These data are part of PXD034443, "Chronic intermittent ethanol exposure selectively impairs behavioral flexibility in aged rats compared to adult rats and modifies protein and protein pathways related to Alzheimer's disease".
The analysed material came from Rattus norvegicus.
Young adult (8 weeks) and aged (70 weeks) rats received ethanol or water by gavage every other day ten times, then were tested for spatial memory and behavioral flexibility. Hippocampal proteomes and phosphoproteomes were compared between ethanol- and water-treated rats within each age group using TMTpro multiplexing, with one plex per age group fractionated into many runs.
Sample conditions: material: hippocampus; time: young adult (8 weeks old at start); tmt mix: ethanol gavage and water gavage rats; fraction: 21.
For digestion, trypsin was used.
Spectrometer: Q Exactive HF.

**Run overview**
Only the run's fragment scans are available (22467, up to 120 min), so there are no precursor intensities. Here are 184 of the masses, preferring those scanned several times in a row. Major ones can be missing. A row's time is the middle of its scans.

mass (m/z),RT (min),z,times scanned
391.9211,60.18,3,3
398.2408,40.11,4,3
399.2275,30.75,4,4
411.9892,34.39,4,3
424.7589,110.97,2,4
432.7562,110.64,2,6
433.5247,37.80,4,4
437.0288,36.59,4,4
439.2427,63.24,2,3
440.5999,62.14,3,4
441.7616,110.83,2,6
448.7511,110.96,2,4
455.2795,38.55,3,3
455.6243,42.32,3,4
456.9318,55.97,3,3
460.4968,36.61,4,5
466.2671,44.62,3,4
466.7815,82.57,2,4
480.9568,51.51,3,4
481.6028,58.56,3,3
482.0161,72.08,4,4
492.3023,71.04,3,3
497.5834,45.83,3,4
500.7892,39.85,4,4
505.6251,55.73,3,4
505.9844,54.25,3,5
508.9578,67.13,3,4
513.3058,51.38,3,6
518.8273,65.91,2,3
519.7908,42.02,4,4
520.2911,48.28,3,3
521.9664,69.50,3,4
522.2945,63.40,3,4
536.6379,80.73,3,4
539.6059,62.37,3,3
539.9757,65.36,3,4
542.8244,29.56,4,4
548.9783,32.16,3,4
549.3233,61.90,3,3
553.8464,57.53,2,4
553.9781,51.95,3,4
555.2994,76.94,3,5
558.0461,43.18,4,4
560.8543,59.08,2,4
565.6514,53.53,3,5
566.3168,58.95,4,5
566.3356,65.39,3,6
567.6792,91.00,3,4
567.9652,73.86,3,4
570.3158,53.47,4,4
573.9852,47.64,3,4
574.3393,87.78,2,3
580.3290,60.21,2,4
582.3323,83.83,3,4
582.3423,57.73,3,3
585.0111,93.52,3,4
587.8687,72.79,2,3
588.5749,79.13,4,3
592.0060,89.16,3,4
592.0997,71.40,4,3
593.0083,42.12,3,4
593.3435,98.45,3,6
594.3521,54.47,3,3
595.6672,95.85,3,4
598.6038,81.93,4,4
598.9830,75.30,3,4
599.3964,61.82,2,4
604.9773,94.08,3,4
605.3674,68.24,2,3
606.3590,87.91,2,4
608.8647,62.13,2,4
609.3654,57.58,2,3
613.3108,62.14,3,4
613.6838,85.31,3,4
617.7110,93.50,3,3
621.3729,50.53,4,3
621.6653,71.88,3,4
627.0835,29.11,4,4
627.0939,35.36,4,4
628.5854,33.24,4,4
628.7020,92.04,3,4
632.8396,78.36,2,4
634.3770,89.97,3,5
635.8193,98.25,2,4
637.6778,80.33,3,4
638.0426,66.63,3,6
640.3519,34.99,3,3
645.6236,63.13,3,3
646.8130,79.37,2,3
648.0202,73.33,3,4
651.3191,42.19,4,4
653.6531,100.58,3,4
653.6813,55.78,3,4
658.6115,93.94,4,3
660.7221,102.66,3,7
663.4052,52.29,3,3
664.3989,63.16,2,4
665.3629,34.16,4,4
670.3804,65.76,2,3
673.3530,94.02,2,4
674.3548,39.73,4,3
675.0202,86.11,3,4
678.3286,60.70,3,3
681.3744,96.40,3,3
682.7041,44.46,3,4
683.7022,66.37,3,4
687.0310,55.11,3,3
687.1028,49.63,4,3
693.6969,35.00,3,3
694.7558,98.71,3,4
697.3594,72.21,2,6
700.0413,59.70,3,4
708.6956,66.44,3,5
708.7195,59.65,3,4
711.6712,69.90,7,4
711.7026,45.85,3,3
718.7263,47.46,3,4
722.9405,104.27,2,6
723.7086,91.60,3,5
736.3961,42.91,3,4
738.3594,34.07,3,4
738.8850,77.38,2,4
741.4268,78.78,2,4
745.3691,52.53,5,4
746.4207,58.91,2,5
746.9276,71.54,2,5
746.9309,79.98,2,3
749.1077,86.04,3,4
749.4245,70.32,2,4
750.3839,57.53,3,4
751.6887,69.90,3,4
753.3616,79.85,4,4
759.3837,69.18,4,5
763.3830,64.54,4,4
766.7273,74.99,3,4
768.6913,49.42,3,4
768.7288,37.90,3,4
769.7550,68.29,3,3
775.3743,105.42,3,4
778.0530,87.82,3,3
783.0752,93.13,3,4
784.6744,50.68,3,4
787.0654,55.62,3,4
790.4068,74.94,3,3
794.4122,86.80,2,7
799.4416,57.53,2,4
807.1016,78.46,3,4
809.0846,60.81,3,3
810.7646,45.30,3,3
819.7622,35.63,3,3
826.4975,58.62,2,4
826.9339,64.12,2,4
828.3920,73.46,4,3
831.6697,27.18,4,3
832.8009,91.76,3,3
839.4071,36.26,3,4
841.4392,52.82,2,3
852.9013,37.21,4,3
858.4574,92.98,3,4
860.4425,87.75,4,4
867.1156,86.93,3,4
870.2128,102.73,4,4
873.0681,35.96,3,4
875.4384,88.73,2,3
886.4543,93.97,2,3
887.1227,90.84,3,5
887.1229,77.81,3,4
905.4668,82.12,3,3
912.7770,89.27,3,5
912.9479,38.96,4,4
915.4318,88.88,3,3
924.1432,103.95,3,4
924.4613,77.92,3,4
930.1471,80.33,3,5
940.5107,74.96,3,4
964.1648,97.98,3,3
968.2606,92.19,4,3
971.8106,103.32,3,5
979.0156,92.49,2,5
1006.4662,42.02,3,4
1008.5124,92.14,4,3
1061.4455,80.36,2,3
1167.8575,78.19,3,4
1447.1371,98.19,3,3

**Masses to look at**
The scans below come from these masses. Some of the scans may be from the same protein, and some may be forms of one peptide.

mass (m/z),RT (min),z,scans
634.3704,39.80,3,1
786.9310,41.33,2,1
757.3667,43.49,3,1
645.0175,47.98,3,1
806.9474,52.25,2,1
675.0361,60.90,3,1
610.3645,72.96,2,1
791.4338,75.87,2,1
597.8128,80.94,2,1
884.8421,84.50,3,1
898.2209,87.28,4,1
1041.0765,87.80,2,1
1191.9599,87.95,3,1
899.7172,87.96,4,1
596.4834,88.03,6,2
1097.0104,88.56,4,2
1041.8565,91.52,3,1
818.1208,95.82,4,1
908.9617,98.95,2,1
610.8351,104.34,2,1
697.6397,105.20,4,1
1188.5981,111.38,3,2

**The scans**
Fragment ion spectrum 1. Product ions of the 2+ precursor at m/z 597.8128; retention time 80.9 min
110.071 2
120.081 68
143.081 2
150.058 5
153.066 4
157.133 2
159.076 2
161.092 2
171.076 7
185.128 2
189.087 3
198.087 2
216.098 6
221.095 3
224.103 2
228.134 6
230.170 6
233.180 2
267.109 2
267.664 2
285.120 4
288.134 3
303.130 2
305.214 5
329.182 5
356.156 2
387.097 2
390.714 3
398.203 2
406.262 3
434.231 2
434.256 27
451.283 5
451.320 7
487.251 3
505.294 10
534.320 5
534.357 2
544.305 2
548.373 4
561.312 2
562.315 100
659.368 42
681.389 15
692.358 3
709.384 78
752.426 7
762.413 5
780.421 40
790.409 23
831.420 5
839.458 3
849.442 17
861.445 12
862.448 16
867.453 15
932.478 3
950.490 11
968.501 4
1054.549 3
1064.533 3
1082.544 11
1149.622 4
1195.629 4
Call: (tmtpro)-EAPGMALAM (0.90) / (tmtpro)-EAGPMALAM (0.10)
The peaks leave doubt about the order of one residue pair.
Ion assignments under the best match: y1+ = 150.058, y2+ = 221.095, b1+ = 434.256, b2+ = 505.294, b4+ = 659.368, b5+ = 790.409, b6+ = 861.445, a1+ = 406.262, a5+ = 762.413, whole tag = 305.214

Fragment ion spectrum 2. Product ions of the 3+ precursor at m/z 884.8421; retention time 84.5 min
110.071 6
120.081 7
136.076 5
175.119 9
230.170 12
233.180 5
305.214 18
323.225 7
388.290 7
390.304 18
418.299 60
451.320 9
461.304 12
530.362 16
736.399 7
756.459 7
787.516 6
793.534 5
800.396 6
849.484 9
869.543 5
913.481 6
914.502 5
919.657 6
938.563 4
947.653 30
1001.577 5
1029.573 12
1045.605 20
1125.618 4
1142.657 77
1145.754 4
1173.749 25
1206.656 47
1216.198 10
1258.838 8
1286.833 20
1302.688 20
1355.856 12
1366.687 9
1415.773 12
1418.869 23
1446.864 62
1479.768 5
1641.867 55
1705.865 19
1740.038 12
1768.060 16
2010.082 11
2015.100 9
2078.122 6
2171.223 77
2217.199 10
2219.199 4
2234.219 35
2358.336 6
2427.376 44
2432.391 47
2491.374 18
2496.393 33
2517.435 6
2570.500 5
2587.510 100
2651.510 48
Call: (tmtpro)-LPK(tmtpro)PELC(cam)PPVLYTLM(ox)TR (0.99)
Ion assignments: y1+ = 175.119, y6+ = 800.396, y7+ = 913.481, y10+ = 1206.656, y11+ = 1366.687, y12+ = 1479.768, y14+ = 1705.865, b1+ = 418.299, b3+ = 947.653, b5+ = 1173.749, b6+ = 1286.833, b7+ = 1446.864, b10+ = 1740.038, y6-CH4SO+ = 736.399, y7-CH4SO+ = 849.484, y9-CH4SO+ = 1045.605, y10-CH4SO+ = 1142.657, y11-CH4SO+ = 1302.688, y12-CH4SO+ = 1415.773, y14-CH4SO+ = 1641.867, y16-CH4SO+ = 2171.223, y16-H2O+ = 2217.199, a1+ = 390.304, a3+ = 919.657, a5+ = 1145.754, a6+ = 1258.838, a7+ = 1418.869, PK(tmtpro)PE internal = 756.459, PK(tmtpro)PEL internal = 869.543, PK(tmtpro)PELC(cam) internal = 1029.573, immonium Y = 136.076, whole tag = 305.214

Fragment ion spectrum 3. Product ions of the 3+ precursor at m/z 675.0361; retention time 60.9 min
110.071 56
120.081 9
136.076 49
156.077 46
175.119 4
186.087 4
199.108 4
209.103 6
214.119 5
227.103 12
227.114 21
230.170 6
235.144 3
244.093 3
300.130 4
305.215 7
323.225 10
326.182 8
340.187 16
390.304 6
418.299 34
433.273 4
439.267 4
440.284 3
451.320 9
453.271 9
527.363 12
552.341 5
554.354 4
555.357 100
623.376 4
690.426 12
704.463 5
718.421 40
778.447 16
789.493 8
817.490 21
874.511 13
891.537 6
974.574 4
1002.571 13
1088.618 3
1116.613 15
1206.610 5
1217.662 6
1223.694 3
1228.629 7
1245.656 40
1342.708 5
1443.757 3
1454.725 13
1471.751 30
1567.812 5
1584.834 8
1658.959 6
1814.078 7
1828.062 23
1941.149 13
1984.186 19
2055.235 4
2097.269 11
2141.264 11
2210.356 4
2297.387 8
Call: (tmtpro)-IHYVGQNEPELLVAH (0.99)
Ion assignments: y1+ = 156.077, y2+ = 227.114, y3+ = 326.182, y4+ = 439.267, y7+ = 778.447, y11+ = 1206.610, b1+ = 418.299, b2+ = 555.357, b3+ = 718.421, b4+ = 817.490, b5+ = 874.511, b6+ = 1002.571, b7+ = 1116.613, b8+ = 1245.656, b9+ = 1342.708, b10+ = 1471.751, b11+ = 1584.834, y2-H2O+ = 209.103, b8-NH3+ = 1228.629, b10-NH3+ = 1454.725, b11-NH3+ = 1567.812, a1+ = 390.304, a2+ = 527.363, a3+ = 690.426, a4+ = 789.493, a6+ = 974.574, a7+ = 1088.618, a8+ = 1217.662, a10+ = 1443.757, GQ internal = 186.087, EP-CO internal = 199.108, EP internal = 227.103, NE internal = 244.093, GQN internal = 300.130, PEL internal = 340.187, PELL internal = 453.271, PELLV internal = 552.341, PELLVA internal = 623.376, immonium H = 110.071, immonium Y = 136.076, whole tag = 305.215

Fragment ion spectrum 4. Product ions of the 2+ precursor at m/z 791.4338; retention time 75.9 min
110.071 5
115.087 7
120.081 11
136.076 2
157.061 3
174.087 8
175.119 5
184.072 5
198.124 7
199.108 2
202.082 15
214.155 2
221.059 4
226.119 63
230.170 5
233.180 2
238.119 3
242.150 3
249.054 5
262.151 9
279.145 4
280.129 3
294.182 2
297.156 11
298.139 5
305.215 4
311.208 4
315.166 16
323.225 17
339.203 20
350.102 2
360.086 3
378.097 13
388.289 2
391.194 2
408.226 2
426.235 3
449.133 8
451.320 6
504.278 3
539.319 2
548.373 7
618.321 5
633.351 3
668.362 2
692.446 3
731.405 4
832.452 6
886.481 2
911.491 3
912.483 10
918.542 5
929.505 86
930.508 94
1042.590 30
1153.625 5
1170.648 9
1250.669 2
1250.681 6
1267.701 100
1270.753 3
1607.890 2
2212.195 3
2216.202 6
Call: NSLPQIPTLNLESR (0.99)
Ion assignments: y1+ = 175.119, y2+ = 262.151, y3+ = 391.194, y4+ = 504.278, y5+ = 618.321, y6+ = 731.405, y7+ = 832.452, y8+ = 929.505, y9+ = 1042.590, y10+ = 1170.648, y11+ = 1267.701, b2+ = 202.082, b3+ = 315.166, y8-H2O+ = 911.491, y8-NH3+ = 912.483, y10-NH3+ = 1153.625, y11-NH3+ = 1250.669, b2-H2O+ = 184.072, b3-H2O+ = 297.156, b3-NH3+ = 298.139, a2+ = 174.087, PQ-CO internal = 198.124, PT internal = 199.108, QI-CO internal = 214.155, PQ internal = 226.119, QI internal = 242.150, LPQ internal = 339.203, SLPQ internal = 426.235, PTLNL internal = 539.319, PTLNLE internal = 668.362, y8+ isotope = 930.508

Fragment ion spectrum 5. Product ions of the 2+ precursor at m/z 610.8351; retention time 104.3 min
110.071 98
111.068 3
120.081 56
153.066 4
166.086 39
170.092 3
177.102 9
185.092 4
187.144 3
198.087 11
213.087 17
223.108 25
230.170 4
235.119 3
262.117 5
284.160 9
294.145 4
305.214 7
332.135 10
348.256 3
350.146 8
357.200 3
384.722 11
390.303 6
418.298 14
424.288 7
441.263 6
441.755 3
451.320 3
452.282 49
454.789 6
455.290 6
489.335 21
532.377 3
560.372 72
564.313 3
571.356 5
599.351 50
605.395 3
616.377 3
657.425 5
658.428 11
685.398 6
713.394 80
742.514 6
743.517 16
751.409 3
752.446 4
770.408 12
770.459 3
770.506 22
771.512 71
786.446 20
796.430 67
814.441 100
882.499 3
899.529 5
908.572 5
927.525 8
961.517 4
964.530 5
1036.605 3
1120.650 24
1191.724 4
Call: (tmtpro)-FFNTLAGF (0.99)
Ion assignments: y1+ = 166.086, y2+ = 223.108, y3+ = 294.145, b1+ = 452.282, b2+ = 599.351, b3+ = 713.394, b4+ = 814.441, b5+ = 927.525, b4-H2O+ = 796.430, a1+ = 424.288, a2+ = 571.356, a3+ = 685.398, a4+ = 786.446, a5+ = 899.529, FN internal = 262.117, immonium F = 120.081, whole tag = 305.214

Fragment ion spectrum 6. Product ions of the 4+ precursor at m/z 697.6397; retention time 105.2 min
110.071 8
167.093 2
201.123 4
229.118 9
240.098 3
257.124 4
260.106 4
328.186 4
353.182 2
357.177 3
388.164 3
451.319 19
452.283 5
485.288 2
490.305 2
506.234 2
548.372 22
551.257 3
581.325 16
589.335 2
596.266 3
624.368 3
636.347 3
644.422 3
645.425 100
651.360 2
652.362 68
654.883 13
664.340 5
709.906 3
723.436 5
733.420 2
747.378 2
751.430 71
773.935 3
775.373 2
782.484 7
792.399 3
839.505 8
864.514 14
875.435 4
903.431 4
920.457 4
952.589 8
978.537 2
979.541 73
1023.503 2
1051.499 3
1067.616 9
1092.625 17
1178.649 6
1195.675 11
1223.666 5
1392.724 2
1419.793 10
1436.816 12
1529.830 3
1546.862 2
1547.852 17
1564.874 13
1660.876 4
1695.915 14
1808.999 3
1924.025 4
Call: (tmtpro)-FEAVLDLMQQLQDLGHPPK(tmtpro) (0.99)
Ion assignments: y1+ = 451.319, y2+ = 548.372, y3+ = 645.425, y4+ = 782.484, y5+ = 839.505, y6+ = 952.589, y7+ = 1067.616, y8+ = 1195.675, y9++ = 654.883, y10+ = 1436.816, y11+ = 1564.874, y12+ = 1695.915, y13+ = 1808.999, y14+ = 1924.025, b1+ = 452.283, b2+ = 581.325, b3+ = 652.362, b4+ = 751.430, b5+ = 864.514, b6+ = 979.541, b7+ = 1092.625, b8+ = 1223.666, y8-NH3+ = 1178.649, y8-H2O++ = 589.335, y10-NH3+ = 1419.793, y10-H2O++ = 709.906, y11-H2O+ = 1546.862, y11-NH3+ = 1547.852, y11-H2O++ = 773.935, b4-H2O+ = 733.420, a3+ = 624.368, a4+ = 723.436, LD-CO internal = 201.123, LD internal = 229.118, QQ internal = 257.124, MQ internal = 260.106, VLD internal = 328.186, LQD internal = 357.177, MQQ internal = 388.164, immonium H = 110.071

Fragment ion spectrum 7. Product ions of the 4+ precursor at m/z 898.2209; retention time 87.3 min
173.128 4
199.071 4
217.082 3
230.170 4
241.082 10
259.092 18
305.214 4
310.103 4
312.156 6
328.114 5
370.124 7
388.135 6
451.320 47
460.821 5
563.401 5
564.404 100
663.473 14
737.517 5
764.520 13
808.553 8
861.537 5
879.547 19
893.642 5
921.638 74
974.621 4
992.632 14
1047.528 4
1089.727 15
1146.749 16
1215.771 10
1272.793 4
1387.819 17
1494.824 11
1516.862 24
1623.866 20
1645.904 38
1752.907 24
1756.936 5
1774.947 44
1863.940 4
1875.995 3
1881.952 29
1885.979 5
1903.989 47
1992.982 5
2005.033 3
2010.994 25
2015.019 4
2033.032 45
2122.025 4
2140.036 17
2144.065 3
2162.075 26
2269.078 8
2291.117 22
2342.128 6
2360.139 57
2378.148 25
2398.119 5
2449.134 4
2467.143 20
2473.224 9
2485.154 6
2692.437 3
Call: unassigned

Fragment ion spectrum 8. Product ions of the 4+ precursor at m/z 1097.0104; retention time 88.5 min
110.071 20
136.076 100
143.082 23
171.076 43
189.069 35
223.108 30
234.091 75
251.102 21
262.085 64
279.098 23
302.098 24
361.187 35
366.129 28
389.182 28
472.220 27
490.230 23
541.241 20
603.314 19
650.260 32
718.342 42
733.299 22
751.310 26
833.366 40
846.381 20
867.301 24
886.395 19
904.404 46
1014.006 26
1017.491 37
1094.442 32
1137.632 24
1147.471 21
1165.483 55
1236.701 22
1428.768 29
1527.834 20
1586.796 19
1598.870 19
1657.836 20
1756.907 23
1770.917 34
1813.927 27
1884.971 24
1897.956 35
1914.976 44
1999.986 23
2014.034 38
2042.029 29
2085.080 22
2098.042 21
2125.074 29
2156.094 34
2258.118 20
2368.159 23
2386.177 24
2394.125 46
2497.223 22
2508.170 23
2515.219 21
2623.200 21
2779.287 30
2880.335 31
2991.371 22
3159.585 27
Call: no peptide assigned

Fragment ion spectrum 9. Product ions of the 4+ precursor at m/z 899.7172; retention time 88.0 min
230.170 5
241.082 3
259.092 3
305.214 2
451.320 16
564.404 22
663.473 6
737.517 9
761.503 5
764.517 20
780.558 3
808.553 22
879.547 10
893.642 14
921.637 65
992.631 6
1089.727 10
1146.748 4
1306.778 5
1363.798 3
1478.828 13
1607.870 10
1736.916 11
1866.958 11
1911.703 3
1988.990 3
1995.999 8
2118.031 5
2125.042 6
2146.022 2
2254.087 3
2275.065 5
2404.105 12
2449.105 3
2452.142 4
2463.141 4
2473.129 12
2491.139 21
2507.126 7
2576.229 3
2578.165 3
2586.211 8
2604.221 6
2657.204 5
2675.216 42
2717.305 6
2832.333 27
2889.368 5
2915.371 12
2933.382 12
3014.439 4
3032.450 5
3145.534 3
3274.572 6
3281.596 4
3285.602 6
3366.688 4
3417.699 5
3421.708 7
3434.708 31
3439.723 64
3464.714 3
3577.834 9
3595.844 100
Call: (tmtpro)-K(tmtpro)AIPAGC(cam)GDEEEEEEESILDTVLK(tmtpro) with a sodium ion in place of a proton (+21.982 Da) (unlocalised) (0.90)
Ion assignments: y1+ = 451.320, y2+ = 564.404, y3+ = 663.473, y4+ = 764.517, y5+ = 879.547, y6+ = 992.631, y14+ = 1988.990, y15+ = 2118.031, y19+ = 2507.126, y20+ = 2578.165, y21+ = 2675.216, b1+ = 737.517, b2+ = 808.553, b3+ = 921.637, b5+ = 1089.727, b6+ = 1146.748, b7+ = 1306.778, b8+ = 1363.798, b9+ = 1478.828, b10+ = 1607.870, b11+ = 1736.916, b14+ = 2146.022, b15+ = 2275.065, b16+ = 2404.105, b17+ = 2491.139, b18+ = 2604.221, b19+ = 2717.305, b20+ = 2832.333, b21+ = 2933.382, b22+ = 3032.450, b23+ = 3145.534, y21-H2O+ = 2657.204, b17-H2O+ = 2473.129, b18-H2O+ = 2586.211, b21-H2O+ = 2915.371, b22-H2O+ = 3014.439, a2+ = 780.558, a3+ = 893.642, a17+ = 2463.141, a18+ = 2576.229, precursor+ = 3595.844, EE-H2O internal = 241.082, EE internal = 259.092, whole tag = 305.214

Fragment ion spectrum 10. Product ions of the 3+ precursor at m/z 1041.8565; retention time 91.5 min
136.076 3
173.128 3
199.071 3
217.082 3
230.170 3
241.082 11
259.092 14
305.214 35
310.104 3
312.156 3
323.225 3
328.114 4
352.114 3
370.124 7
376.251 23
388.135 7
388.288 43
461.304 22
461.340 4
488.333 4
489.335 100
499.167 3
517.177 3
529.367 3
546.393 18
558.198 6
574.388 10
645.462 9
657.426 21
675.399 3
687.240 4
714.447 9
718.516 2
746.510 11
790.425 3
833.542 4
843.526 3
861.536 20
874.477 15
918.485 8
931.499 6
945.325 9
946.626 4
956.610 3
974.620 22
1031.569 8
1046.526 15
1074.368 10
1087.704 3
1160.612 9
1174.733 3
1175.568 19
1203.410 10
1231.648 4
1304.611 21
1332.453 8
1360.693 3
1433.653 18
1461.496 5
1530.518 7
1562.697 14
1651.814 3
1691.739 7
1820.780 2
Call: none found

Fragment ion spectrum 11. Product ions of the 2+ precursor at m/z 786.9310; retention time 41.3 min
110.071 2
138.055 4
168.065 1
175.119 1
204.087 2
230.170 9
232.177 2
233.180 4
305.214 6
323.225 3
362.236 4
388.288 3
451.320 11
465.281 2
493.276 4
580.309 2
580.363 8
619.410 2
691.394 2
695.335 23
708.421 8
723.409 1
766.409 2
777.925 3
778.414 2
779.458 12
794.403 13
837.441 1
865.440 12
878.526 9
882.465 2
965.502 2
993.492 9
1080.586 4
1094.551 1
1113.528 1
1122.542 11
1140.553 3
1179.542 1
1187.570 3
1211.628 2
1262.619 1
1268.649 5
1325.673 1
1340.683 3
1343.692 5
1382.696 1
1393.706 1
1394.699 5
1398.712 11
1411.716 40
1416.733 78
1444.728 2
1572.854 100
Call: (tmtpro)-GMSDVAQEK(tmtpro) (0.99)
Ion assignments: y1+ = 451.320, y2+ = 580.363, y3+ = 708.421, y4+ = 779.458, y5+ = 878.526, y7+ = 1080.586, y8+ = 1211.628, b1+ = 362.236, b2+ = 493.276, b3+ = 580.309, b4+ = 695.335, b5+ = 794.403, b6+ = 865.440, b7+ = 993.492, b8+ = 1122.542, y3-NH3+ = 691.394, a2+ = 465.281, a5+ = 766.409, a6+ = 837.441, a7+ = 965.502, a8+ = 1094.551, precursor-H2O++ = 777.925, precursor-NH3++ = 778.414, precursor+ = 1572.854, whole tag = 305.214

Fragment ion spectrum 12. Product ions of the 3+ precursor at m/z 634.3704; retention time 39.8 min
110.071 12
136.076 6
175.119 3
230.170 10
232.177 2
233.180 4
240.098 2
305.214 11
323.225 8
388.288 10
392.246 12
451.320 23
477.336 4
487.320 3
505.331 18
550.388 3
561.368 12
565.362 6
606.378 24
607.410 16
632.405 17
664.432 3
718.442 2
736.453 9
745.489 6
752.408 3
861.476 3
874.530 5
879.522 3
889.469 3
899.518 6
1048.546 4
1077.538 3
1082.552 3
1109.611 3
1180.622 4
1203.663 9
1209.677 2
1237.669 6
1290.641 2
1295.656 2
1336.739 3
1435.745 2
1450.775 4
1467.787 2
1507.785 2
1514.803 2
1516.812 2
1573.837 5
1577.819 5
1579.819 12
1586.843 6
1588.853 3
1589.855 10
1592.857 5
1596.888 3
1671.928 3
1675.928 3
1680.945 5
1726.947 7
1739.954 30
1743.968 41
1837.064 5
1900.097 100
Call: K(tmtpro)QALEQYEGVK(tmtpro) (0.98)
Ion assignments: y1+ = 451.320, y2+ = 550.388, y3+ = 607.410, y4+ = 736.453, y5+ = 899.518, b2+ = 561.368, b3+ = 632.405, b4+ = 745.489, b5+ = 874.530, b10+ = 1450.775, y4-H2O+ = 718.442, immonium Y = 136.076, whole tag = 305.214

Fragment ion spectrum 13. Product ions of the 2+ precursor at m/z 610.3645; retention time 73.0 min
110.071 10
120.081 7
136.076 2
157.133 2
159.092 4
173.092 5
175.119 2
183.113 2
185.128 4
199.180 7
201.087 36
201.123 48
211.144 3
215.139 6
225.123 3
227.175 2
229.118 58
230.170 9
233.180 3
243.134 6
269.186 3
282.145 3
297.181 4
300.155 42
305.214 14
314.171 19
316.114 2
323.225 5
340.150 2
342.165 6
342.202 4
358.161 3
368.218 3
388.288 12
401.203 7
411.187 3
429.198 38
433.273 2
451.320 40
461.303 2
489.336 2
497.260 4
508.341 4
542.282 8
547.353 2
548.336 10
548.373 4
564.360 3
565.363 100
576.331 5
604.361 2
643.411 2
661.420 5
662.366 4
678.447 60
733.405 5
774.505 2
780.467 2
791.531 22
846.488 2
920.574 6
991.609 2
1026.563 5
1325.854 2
Call: DLAELINK(tmtpro) (0.99)
Ion assignments: y1+ = 451.320, y2+ = 565.363, y3+ = 678.447, y4+ = 791.531, y5+ = 920.574, y6+ = 991.609, b2+ = 229.118, b3+ = 300.155, b4+ = 429.198, b5+ = 542.282, y2-H2O+ = 547.353, y2-NH3+ = 548.336, y3-NH3+ = 661.420, y4-NH3+ = 774.505, b3-H2O+ = 282.145, b4-H2O+ = 411.187, a2+ = 201.123, a4+ = 401.203, LA-CO internal = 157.133, AE-CO internal = 173.092, LA internal = 185.128, LI-CO internal = 199.180, AE internal = 201.087, EL-CO internal = 215.139, EL-H2O internal = 225.123, LI internal = 227.175, EL internal = 243.134, LAE internal = 314.171, whole tag = 305.214

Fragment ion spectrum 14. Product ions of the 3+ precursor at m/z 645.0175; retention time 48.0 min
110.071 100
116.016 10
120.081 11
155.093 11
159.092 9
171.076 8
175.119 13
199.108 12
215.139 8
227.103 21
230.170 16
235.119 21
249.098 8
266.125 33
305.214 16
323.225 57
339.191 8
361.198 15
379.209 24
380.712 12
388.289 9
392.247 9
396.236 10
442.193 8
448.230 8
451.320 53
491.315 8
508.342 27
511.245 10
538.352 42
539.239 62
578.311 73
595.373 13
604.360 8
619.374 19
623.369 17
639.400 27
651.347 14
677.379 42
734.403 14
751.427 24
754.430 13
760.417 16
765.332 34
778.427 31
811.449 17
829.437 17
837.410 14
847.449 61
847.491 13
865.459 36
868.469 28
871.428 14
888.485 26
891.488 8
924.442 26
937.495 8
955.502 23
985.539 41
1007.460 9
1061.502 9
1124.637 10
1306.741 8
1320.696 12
Call: (tmtpro)-SADVTSLSGGDTSK(tmtpro) (0.99)
Ion assignments: y1+ = 451.320, y2+ = 538.352, y3+ = 639.400, y4+ = 754.430, y5+ = 811.449, y6+ = 868.469, y7+ = 955.502, b1+ = 392.247, b3+ = 578.311, b4+ = 677.379, b5+ = 778.427, b6+ = 865.459, y7-H2O+ = 937.495, b5-H2O+ = 760.417, b6-H2O+ = 847.449, whole tag = 305.214

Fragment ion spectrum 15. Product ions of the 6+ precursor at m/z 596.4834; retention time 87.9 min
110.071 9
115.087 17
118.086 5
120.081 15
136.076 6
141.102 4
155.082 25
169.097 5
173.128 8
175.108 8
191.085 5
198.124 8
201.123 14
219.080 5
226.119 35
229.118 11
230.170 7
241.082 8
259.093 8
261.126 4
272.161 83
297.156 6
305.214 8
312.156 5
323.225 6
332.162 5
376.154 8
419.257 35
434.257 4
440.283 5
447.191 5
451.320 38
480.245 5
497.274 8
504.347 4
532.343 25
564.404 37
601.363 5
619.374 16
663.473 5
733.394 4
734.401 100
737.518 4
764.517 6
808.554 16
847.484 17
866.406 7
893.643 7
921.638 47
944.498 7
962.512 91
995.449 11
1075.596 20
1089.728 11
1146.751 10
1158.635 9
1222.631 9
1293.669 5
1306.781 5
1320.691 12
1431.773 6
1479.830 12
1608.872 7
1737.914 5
Relative to scan 9, the neutral mass is about 21.98 Da lighter. Recurring here: scan 9's b3+, b5+, b6+, b7+, y1+, y2+, y3+ and y4+.
Call: (tmtpro)-K(tmtpro)AIPAGC(cam)GDEEEEEEESILDTVLK(tmtpro) (0.90)
Ion assignments: y1+ = 451.320, y2+ = 564.404, y3+ = 663.473, y4+ = 764.517, b1+ = 737.518, b2+ = 808.554, b3+ = 921.638, b5+ = 1089.728, b6+ = 1146.751, b7+ = 1306.781, a3+ = 893.643, PAG internal = 226.119, whole tag = 305.214

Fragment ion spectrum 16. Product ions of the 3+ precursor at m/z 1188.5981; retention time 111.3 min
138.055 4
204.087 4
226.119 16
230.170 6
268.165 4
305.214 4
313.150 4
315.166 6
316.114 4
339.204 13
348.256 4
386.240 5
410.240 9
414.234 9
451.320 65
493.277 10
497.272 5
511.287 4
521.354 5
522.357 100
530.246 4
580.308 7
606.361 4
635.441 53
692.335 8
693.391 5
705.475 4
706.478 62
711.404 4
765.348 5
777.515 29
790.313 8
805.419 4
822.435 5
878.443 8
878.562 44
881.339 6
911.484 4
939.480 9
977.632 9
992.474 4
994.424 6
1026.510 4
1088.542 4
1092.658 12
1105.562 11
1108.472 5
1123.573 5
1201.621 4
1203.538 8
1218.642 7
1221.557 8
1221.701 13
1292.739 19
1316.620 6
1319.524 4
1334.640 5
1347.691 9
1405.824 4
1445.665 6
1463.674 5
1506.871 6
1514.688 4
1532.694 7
Call: none found

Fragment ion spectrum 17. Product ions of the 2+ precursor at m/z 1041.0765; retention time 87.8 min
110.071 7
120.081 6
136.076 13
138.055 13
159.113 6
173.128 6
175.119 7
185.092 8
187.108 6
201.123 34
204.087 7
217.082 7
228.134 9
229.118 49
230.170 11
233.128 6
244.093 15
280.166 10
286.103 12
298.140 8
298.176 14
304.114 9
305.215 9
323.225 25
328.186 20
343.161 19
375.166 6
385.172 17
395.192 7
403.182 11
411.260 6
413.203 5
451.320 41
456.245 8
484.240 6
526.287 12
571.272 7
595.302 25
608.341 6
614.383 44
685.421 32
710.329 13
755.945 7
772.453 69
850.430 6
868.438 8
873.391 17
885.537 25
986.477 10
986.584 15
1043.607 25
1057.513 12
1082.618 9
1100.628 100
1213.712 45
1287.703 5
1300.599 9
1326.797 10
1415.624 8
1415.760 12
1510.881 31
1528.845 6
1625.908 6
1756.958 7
Call: DLVQDPSLLGGTISAYK(tmtpro) (0.99)
Ion assignments: y1+ = 451.320, y2+ = 614.383, y3+ = 685.421, y4+ = 772.453, y5+ = 885.537, y6+ = 986.584, y7+ = 1043.607, y8+ = 1100.628, y9+ = 1213.712, y10+ = 1326.797, y12+ = 1510.881, y12++ = 755.945, y13+ = 1625.908, b2+ = 229.118, b3+ = 328.186, b4+ = 456.245, b5+ = 571.272, b8+ = 868.438, y8-H2O+ = 1082.618, b8-H2O+ = 850.430, a2+ = 201.123, PS internal = 185.092, VQ internal = 228.134, QD internal = 244.093, PSL-H2O internal = 280.166, PSL internal = 298.176, VQD internal = 343.161, PSLL internal = 411.260, DPSL internal = 413.203, immonium Y = 136.076, whole tag = 305.215

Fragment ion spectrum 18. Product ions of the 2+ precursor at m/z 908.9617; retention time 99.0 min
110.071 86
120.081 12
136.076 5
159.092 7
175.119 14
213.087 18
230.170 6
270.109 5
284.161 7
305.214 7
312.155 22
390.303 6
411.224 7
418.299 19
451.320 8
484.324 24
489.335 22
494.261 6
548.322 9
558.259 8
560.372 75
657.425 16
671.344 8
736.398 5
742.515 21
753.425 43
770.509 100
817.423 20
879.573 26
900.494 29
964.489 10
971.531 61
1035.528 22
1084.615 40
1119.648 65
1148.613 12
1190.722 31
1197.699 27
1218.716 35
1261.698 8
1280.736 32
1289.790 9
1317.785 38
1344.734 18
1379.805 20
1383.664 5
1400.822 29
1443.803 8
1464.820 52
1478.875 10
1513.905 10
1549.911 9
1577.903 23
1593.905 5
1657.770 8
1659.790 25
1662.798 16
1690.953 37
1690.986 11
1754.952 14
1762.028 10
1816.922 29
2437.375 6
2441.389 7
Call: (tmtpro)-EMLGFSPGWFWR (0.60)
Ion assignments: y1+ = 175.119, y11+ = 1383.664, precursor+ = 1816.922, immonium F = 120.081, immonium W = 159.092, whole tag = 305.214
Likely co-fragmented peptide: (tmtpro)-LAAPIHPDVVM(ox)LIAFPGDILM(ox)R, charge 3, m/z 909.17; its peaks: b2+ = 489.335, y4+ = 548.322, b3+ = 560.372, b4+ = 657.425, b5+ = 770.509, y7+ = 817.423, y8+ = 964.489, y9+ = 1035.528, b8+ = 1119.648, y10+ = 1148.613, b9+ = 1218.716, y11+ = 1261.698, b10+ = 1317.785, b11+ = 1464.820, b12+ = 1577.903, b13+ = 1690.986, b14+ = 1762.028

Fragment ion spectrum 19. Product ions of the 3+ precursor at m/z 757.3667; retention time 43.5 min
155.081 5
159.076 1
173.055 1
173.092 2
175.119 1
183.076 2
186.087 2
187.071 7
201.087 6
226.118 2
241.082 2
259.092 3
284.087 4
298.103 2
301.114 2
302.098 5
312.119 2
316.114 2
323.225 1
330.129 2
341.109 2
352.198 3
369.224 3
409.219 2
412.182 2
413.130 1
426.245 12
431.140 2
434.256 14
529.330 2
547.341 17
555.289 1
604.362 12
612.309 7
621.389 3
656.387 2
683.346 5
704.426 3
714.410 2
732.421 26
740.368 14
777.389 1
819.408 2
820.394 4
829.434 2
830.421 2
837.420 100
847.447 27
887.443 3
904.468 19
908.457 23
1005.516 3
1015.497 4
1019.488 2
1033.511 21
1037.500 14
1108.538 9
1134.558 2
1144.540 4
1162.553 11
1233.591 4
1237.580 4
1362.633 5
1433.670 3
Call: (tmtpro)-ELGQDGEEAEAPGAGEGPPR (0.99)
Ion assignments: y1+ = 175.119, y3+ = 369.224, y4+ = 426.245, y5+ = 555.289, y6+ = 612.309, y7+ = 683.346, y8+ = 740.368, y9+ = 837.420, y10+ = 908.457, y11+ = 1037.500, y12+ = 1108.538, y13+ = 1237.580, b1+ = 434.256, b2+ = 547.341, b3+ = 604.362, b4+ = 732.421, b5+ = 847.447, b6+ = 904.468, b7+ = 1033.511, b8+ = 1162.553, b9+ = 1233.591, b10+ = 1362.633, b11+ = 1433.670, y3-NH3+ = 352.198, y4-NH3+ = 409.219, y9-H2O+ = 819.408, y9-NH3+ = 820.394, y11-H2O+ = 1019.488, b2-H2O+ = 529.330, b4-H2O+ = 714.410, b5-H2O+ = 829.434, b5-NH3+ = 830.421, b6-NH3+ = 887.443, b7-H2O+ = 1015.497, b8-H2O+ = 1144.540, a4+ = 704.426, a7+ = 1005.516, a8+ = 1134.558, PG internal = 155.081, GE-CO internal = 159.076, DG internal = 173.055, EA-CO internal = 173.092, EA-H2O internal = 183.076, GQ internal = 186.087, GE internal = 187.071, EA internal = 201.087, APG internal = 226.118, EE-H2O internal = 241.082, EE internal = 259.092, DGE-H2O internal = 284.087, GEE-H2O internal = 298.103, GQD internal = 301.114, DGE internal = 302.098, EEA-H2O internal = 312.119, GEE internal = 316.114, EEA internal = 330.129, PGAGE internal = 412.182, DGEE internal = 431.140

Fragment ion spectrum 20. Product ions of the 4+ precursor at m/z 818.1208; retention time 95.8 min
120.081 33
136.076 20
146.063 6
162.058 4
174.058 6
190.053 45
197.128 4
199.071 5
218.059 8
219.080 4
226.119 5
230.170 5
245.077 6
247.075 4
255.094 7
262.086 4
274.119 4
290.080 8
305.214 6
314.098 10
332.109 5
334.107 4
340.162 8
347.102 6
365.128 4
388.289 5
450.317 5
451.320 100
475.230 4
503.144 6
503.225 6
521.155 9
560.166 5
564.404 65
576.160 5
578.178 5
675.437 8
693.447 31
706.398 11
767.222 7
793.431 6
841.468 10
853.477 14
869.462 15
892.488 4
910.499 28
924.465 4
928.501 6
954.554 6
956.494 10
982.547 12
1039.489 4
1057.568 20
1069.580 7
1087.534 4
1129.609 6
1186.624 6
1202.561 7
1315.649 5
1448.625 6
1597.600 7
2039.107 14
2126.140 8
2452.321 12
Call: (ac)-M(ox)EDSMDMDMSPLRPQNYLFGC(cam)ELK(tmtpro) (0.98)
Ion assignments: y1+ = 451.320, y2+ = 564.404, y3+ = 693.447, y4+ = 853.477, y5+ = 910.499, y6+ = 1057.568, y14+ = 2039.107, y15+ = 2126.140, b1+ = 190.053, b4+ = 521.155, b6+ = 767.222, b13+ = 1597.600, y3-H2O+ = 675.437, y5-H2O+ = 892.488, b4-H2O+ = 503.144, a1+ = 162.058, GC(cam) internal = 218.059, SM internal = 219.080, PQ internal = 226.119, ED internal = 245.077, MD internal = 247.075, C(cam)E-CO internal = 262.086, C(cam)E internal = 290.080, EDS-H2O internal = 314.098, EDS internal = 332.109, DSM internal = 334.107, PQN internal = 340.162, GC(cam)E internal = 347.102, FGC(cam) internal = 365.128, PQNY internal = 503.225, PLRPQN internal = 706.398, immonium F = 120.081, immonium Y = 136.076, whole tag = 305.214

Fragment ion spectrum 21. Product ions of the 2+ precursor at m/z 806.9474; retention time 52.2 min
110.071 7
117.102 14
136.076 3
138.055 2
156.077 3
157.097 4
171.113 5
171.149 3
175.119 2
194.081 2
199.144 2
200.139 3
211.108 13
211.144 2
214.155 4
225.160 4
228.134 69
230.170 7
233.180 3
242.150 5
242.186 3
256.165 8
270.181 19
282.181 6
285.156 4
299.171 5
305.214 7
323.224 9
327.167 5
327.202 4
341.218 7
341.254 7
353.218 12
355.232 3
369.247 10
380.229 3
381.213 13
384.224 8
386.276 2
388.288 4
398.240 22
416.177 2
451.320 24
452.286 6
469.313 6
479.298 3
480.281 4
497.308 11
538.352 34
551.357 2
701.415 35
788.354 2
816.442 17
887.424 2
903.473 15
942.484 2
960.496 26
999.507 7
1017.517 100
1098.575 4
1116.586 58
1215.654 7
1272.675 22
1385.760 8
Call: no reliable match

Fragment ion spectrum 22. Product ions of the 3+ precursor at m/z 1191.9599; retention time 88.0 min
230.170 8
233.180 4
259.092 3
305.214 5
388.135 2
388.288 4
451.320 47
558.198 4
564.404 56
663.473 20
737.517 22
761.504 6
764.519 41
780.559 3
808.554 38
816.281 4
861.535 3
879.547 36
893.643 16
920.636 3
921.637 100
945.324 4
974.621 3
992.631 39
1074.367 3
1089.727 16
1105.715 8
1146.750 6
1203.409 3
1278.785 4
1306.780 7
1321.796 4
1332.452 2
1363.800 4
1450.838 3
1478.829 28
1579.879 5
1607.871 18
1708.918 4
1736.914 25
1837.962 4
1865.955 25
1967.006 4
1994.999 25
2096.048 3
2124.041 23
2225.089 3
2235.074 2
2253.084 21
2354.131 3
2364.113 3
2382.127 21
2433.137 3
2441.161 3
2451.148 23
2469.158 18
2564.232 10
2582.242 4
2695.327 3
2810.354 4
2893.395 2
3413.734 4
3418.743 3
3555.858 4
The same neutral mass as scan 15, at another charge and at about the same time. The peaks in common include that scan's b3+, b5+, b6+, b7+, y1+, y2+, y3+ and y4+.
Call: (tmtpro)-K(tmtpro)AIPAGC(cam)GDEEEEEEESILDTVLK(tmtpro) (0.99)
Ion assignments: y1+ = 451.320, y2+ = 564.404, y3+ = 663.473, y4+ = 764.519, y5+ = 879.547, y6+ = 992.631, y7+ = 1105.715, y9+ = 1321.796, y10+ = 1450.838, y11+ = 1579.879, y12+ = 1708.918, y13+ = 1837.962, y14+ = 1967.006, y15+ = 2096.048, b1+ = 737.517, b2+ = 808.554, b3+ = 921.637, b5+ = 1089.727, b6+ = 1146.750, b7+ = 1306.780, b8+ = 1363.800, b9+ = 1478.829, b10+ = 1607.871, b11+ = 1736.914, b12+ = 1865.955, b13+ = 1994.999, b14+ = 2124.041, b15+ = 2253.084, b16+ = 2382.127, b17+ = 2469.158, b18+ = 2582.242, b19+ = 2695.327, b20+ = 2810.354, y5-H2O+ = 861.535, y6-H2O+ = 974.621, b15-H2O+ = 2235.074, b16-H2O+ = 2364.113, b17-H2O+ = 2451.148, b18-H2O+ = 2564.232, b21-H2O+ = 2893.395, a2+ = 780.559, a3+ = 893.643, a7+ = 1278.785, a15+ = 2225.089, a16+ = 2354.131, a17+ = 2441.161, EE internal = 259.092, EEE internal = 388.135, PAGC(cam)GD internal = 558.198, whole tag = 305.214

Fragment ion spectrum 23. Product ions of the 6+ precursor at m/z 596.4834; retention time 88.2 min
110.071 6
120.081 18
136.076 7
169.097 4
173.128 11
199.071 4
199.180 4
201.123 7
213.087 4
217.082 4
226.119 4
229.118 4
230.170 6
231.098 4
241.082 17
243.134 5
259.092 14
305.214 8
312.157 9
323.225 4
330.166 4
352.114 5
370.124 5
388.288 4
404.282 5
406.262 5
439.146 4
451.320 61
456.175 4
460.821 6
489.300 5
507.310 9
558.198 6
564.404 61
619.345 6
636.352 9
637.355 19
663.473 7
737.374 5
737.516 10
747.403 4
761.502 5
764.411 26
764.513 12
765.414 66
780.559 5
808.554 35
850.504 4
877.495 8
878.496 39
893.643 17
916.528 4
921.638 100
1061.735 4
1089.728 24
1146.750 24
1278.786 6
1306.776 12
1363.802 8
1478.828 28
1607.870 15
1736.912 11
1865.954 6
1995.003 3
Same precursor as scan 15 and at about the same time. The peaks in common include that scan's b3+, b5+, b6+, b7+, y1+, y2+, y3+ and y4+.
Call: (tmtpro)-K(tmtpro)AIPAGC(cam)GDEEEEEEESILDTVLK(tmtpro) (0.99)
Ion assignments: y1+ = 451.320, y2+ = 564.404, y3+ = 663.473, y4+ = 764.513, b1+ = 737.516, b2+ = 808.554, b3+ = 921.638, b5+ = 1089.728, b6+ = 1146.750, b7+ = 1306.776, b8+ = 1363.802, b9+ = 1478.828, b10+ = 1607.870, b11+ = 1736.912, b12+ = 1865.954, b13+ = 1995.003, a2+ = 780.559, a3+ = 893.643, a5+ = 1061.735, a7+ = 1278.786, PA internal = 169.097, SI-CO internal = 173.128, ES-H2O internal = 199.071, SI internal = 201.123, ES internal = 217.082, PAG internal = 226.119, LD internal = 229.118, EE-CO internal = 231.098, EE-H2O internal = 241.082, EE internal = 259.092, ESI-H2O internal = 312.157, ESI internal = 330.166, PAGC(cam)GD internal = 558.198, whole tag = 305.214

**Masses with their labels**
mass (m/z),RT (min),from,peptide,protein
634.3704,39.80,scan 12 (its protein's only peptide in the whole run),K(tmtpro)QALEQYEGVK(tmtpro),Swap70 (rests on one peptide)
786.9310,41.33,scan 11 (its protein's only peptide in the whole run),(tmtpro)-GMSDVAQEK(tmtpro),Flii (rests on one peptide)
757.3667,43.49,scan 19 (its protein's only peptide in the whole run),(tmtpro)-ELGQDGEEAEAPGAGEGPPR,Nelfe (rests on one peptide)
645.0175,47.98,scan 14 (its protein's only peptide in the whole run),(tmtpro)-SADVTSLSGGDTSK(tmtpro),Pik3c2a (rests on one peptide)
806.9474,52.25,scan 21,not assigned,-
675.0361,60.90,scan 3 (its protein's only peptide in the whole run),(tmtpro)-IHYVGQNEPELLVAH,Hmox2 (rests on one peptide)
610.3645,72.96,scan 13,DLAELINK(tmtpro),Ptk2b
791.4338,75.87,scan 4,NSLPQIPTLNLESR,Ptk2b
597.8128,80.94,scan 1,(tmtpro)-EAPGMALAM,Gphn
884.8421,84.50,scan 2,(tmtpro)-LPK(tmtpro)PELC(cam)PPVLYTLM(ox)TR,Ptk2b
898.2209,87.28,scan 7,not assigned,-
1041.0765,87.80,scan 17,DLVQDPSLLGGTISAYK(tmtpro),Gphn
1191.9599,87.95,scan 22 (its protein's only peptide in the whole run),(tmtpro)-K(tmtpro)AIPAGC(cam)GDEEEEEEESILDTVLK(tmtpro),Cplx2 (rests on one peptide)
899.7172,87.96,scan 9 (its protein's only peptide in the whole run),"(tmtpro)-K(tmtpro)AIPAGC(cam)GDEEEEEEESILDTVLK(tmtpro) and a sodium ion in place of a proton (+21.982 Da), position not fixed by the fragments",Cplx2 (rests on one peptide)
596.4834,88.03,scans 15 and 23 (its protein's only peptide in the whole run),(tmtpro)-K(tmtpro)AIPAGC(cam)GDEEEEEEESILDTVLK(tmtpro),Cplx2 (rests on one peptide)
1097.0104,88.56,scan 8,not assigned,-
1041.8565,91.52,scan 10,not assigned,-
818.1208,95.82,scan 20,(ac)-M(ox)EDSMDMDMSPLRPQNYLFGC(cam)ELK(tmtpro),Npm1
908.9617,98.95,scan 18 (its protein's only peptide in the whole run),(tmtpro)-EMLGFSPGWFWR (uncertain),"Slc6a4, if the peptide is right (rests on one peptide)"
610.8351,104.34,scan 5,(tmtpro)-FFNTLAGF,Ptk2b
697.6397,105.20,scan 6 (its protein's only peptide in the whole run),(tmtpro)-FEAVLDLMQQLQDLGHPPK(tmtpro),Pex19 (rests on one peptide)
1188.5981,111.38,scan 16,not assigned,-

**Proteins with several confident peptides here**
- Scans 1 and 17: 2 peptides of Gephyrin (Gphn, Q03555). These scans cover residues 41-57 and 120-128 of its 768 residues.
- Scans 2, 4, 5 and 13: 4 peptides of Protein-tyrosine kinase 2-beta (Ptk2b, P70600). These scans cover residues 250-257, 374-387, 644-660 and 949-956 of its 1009 residues.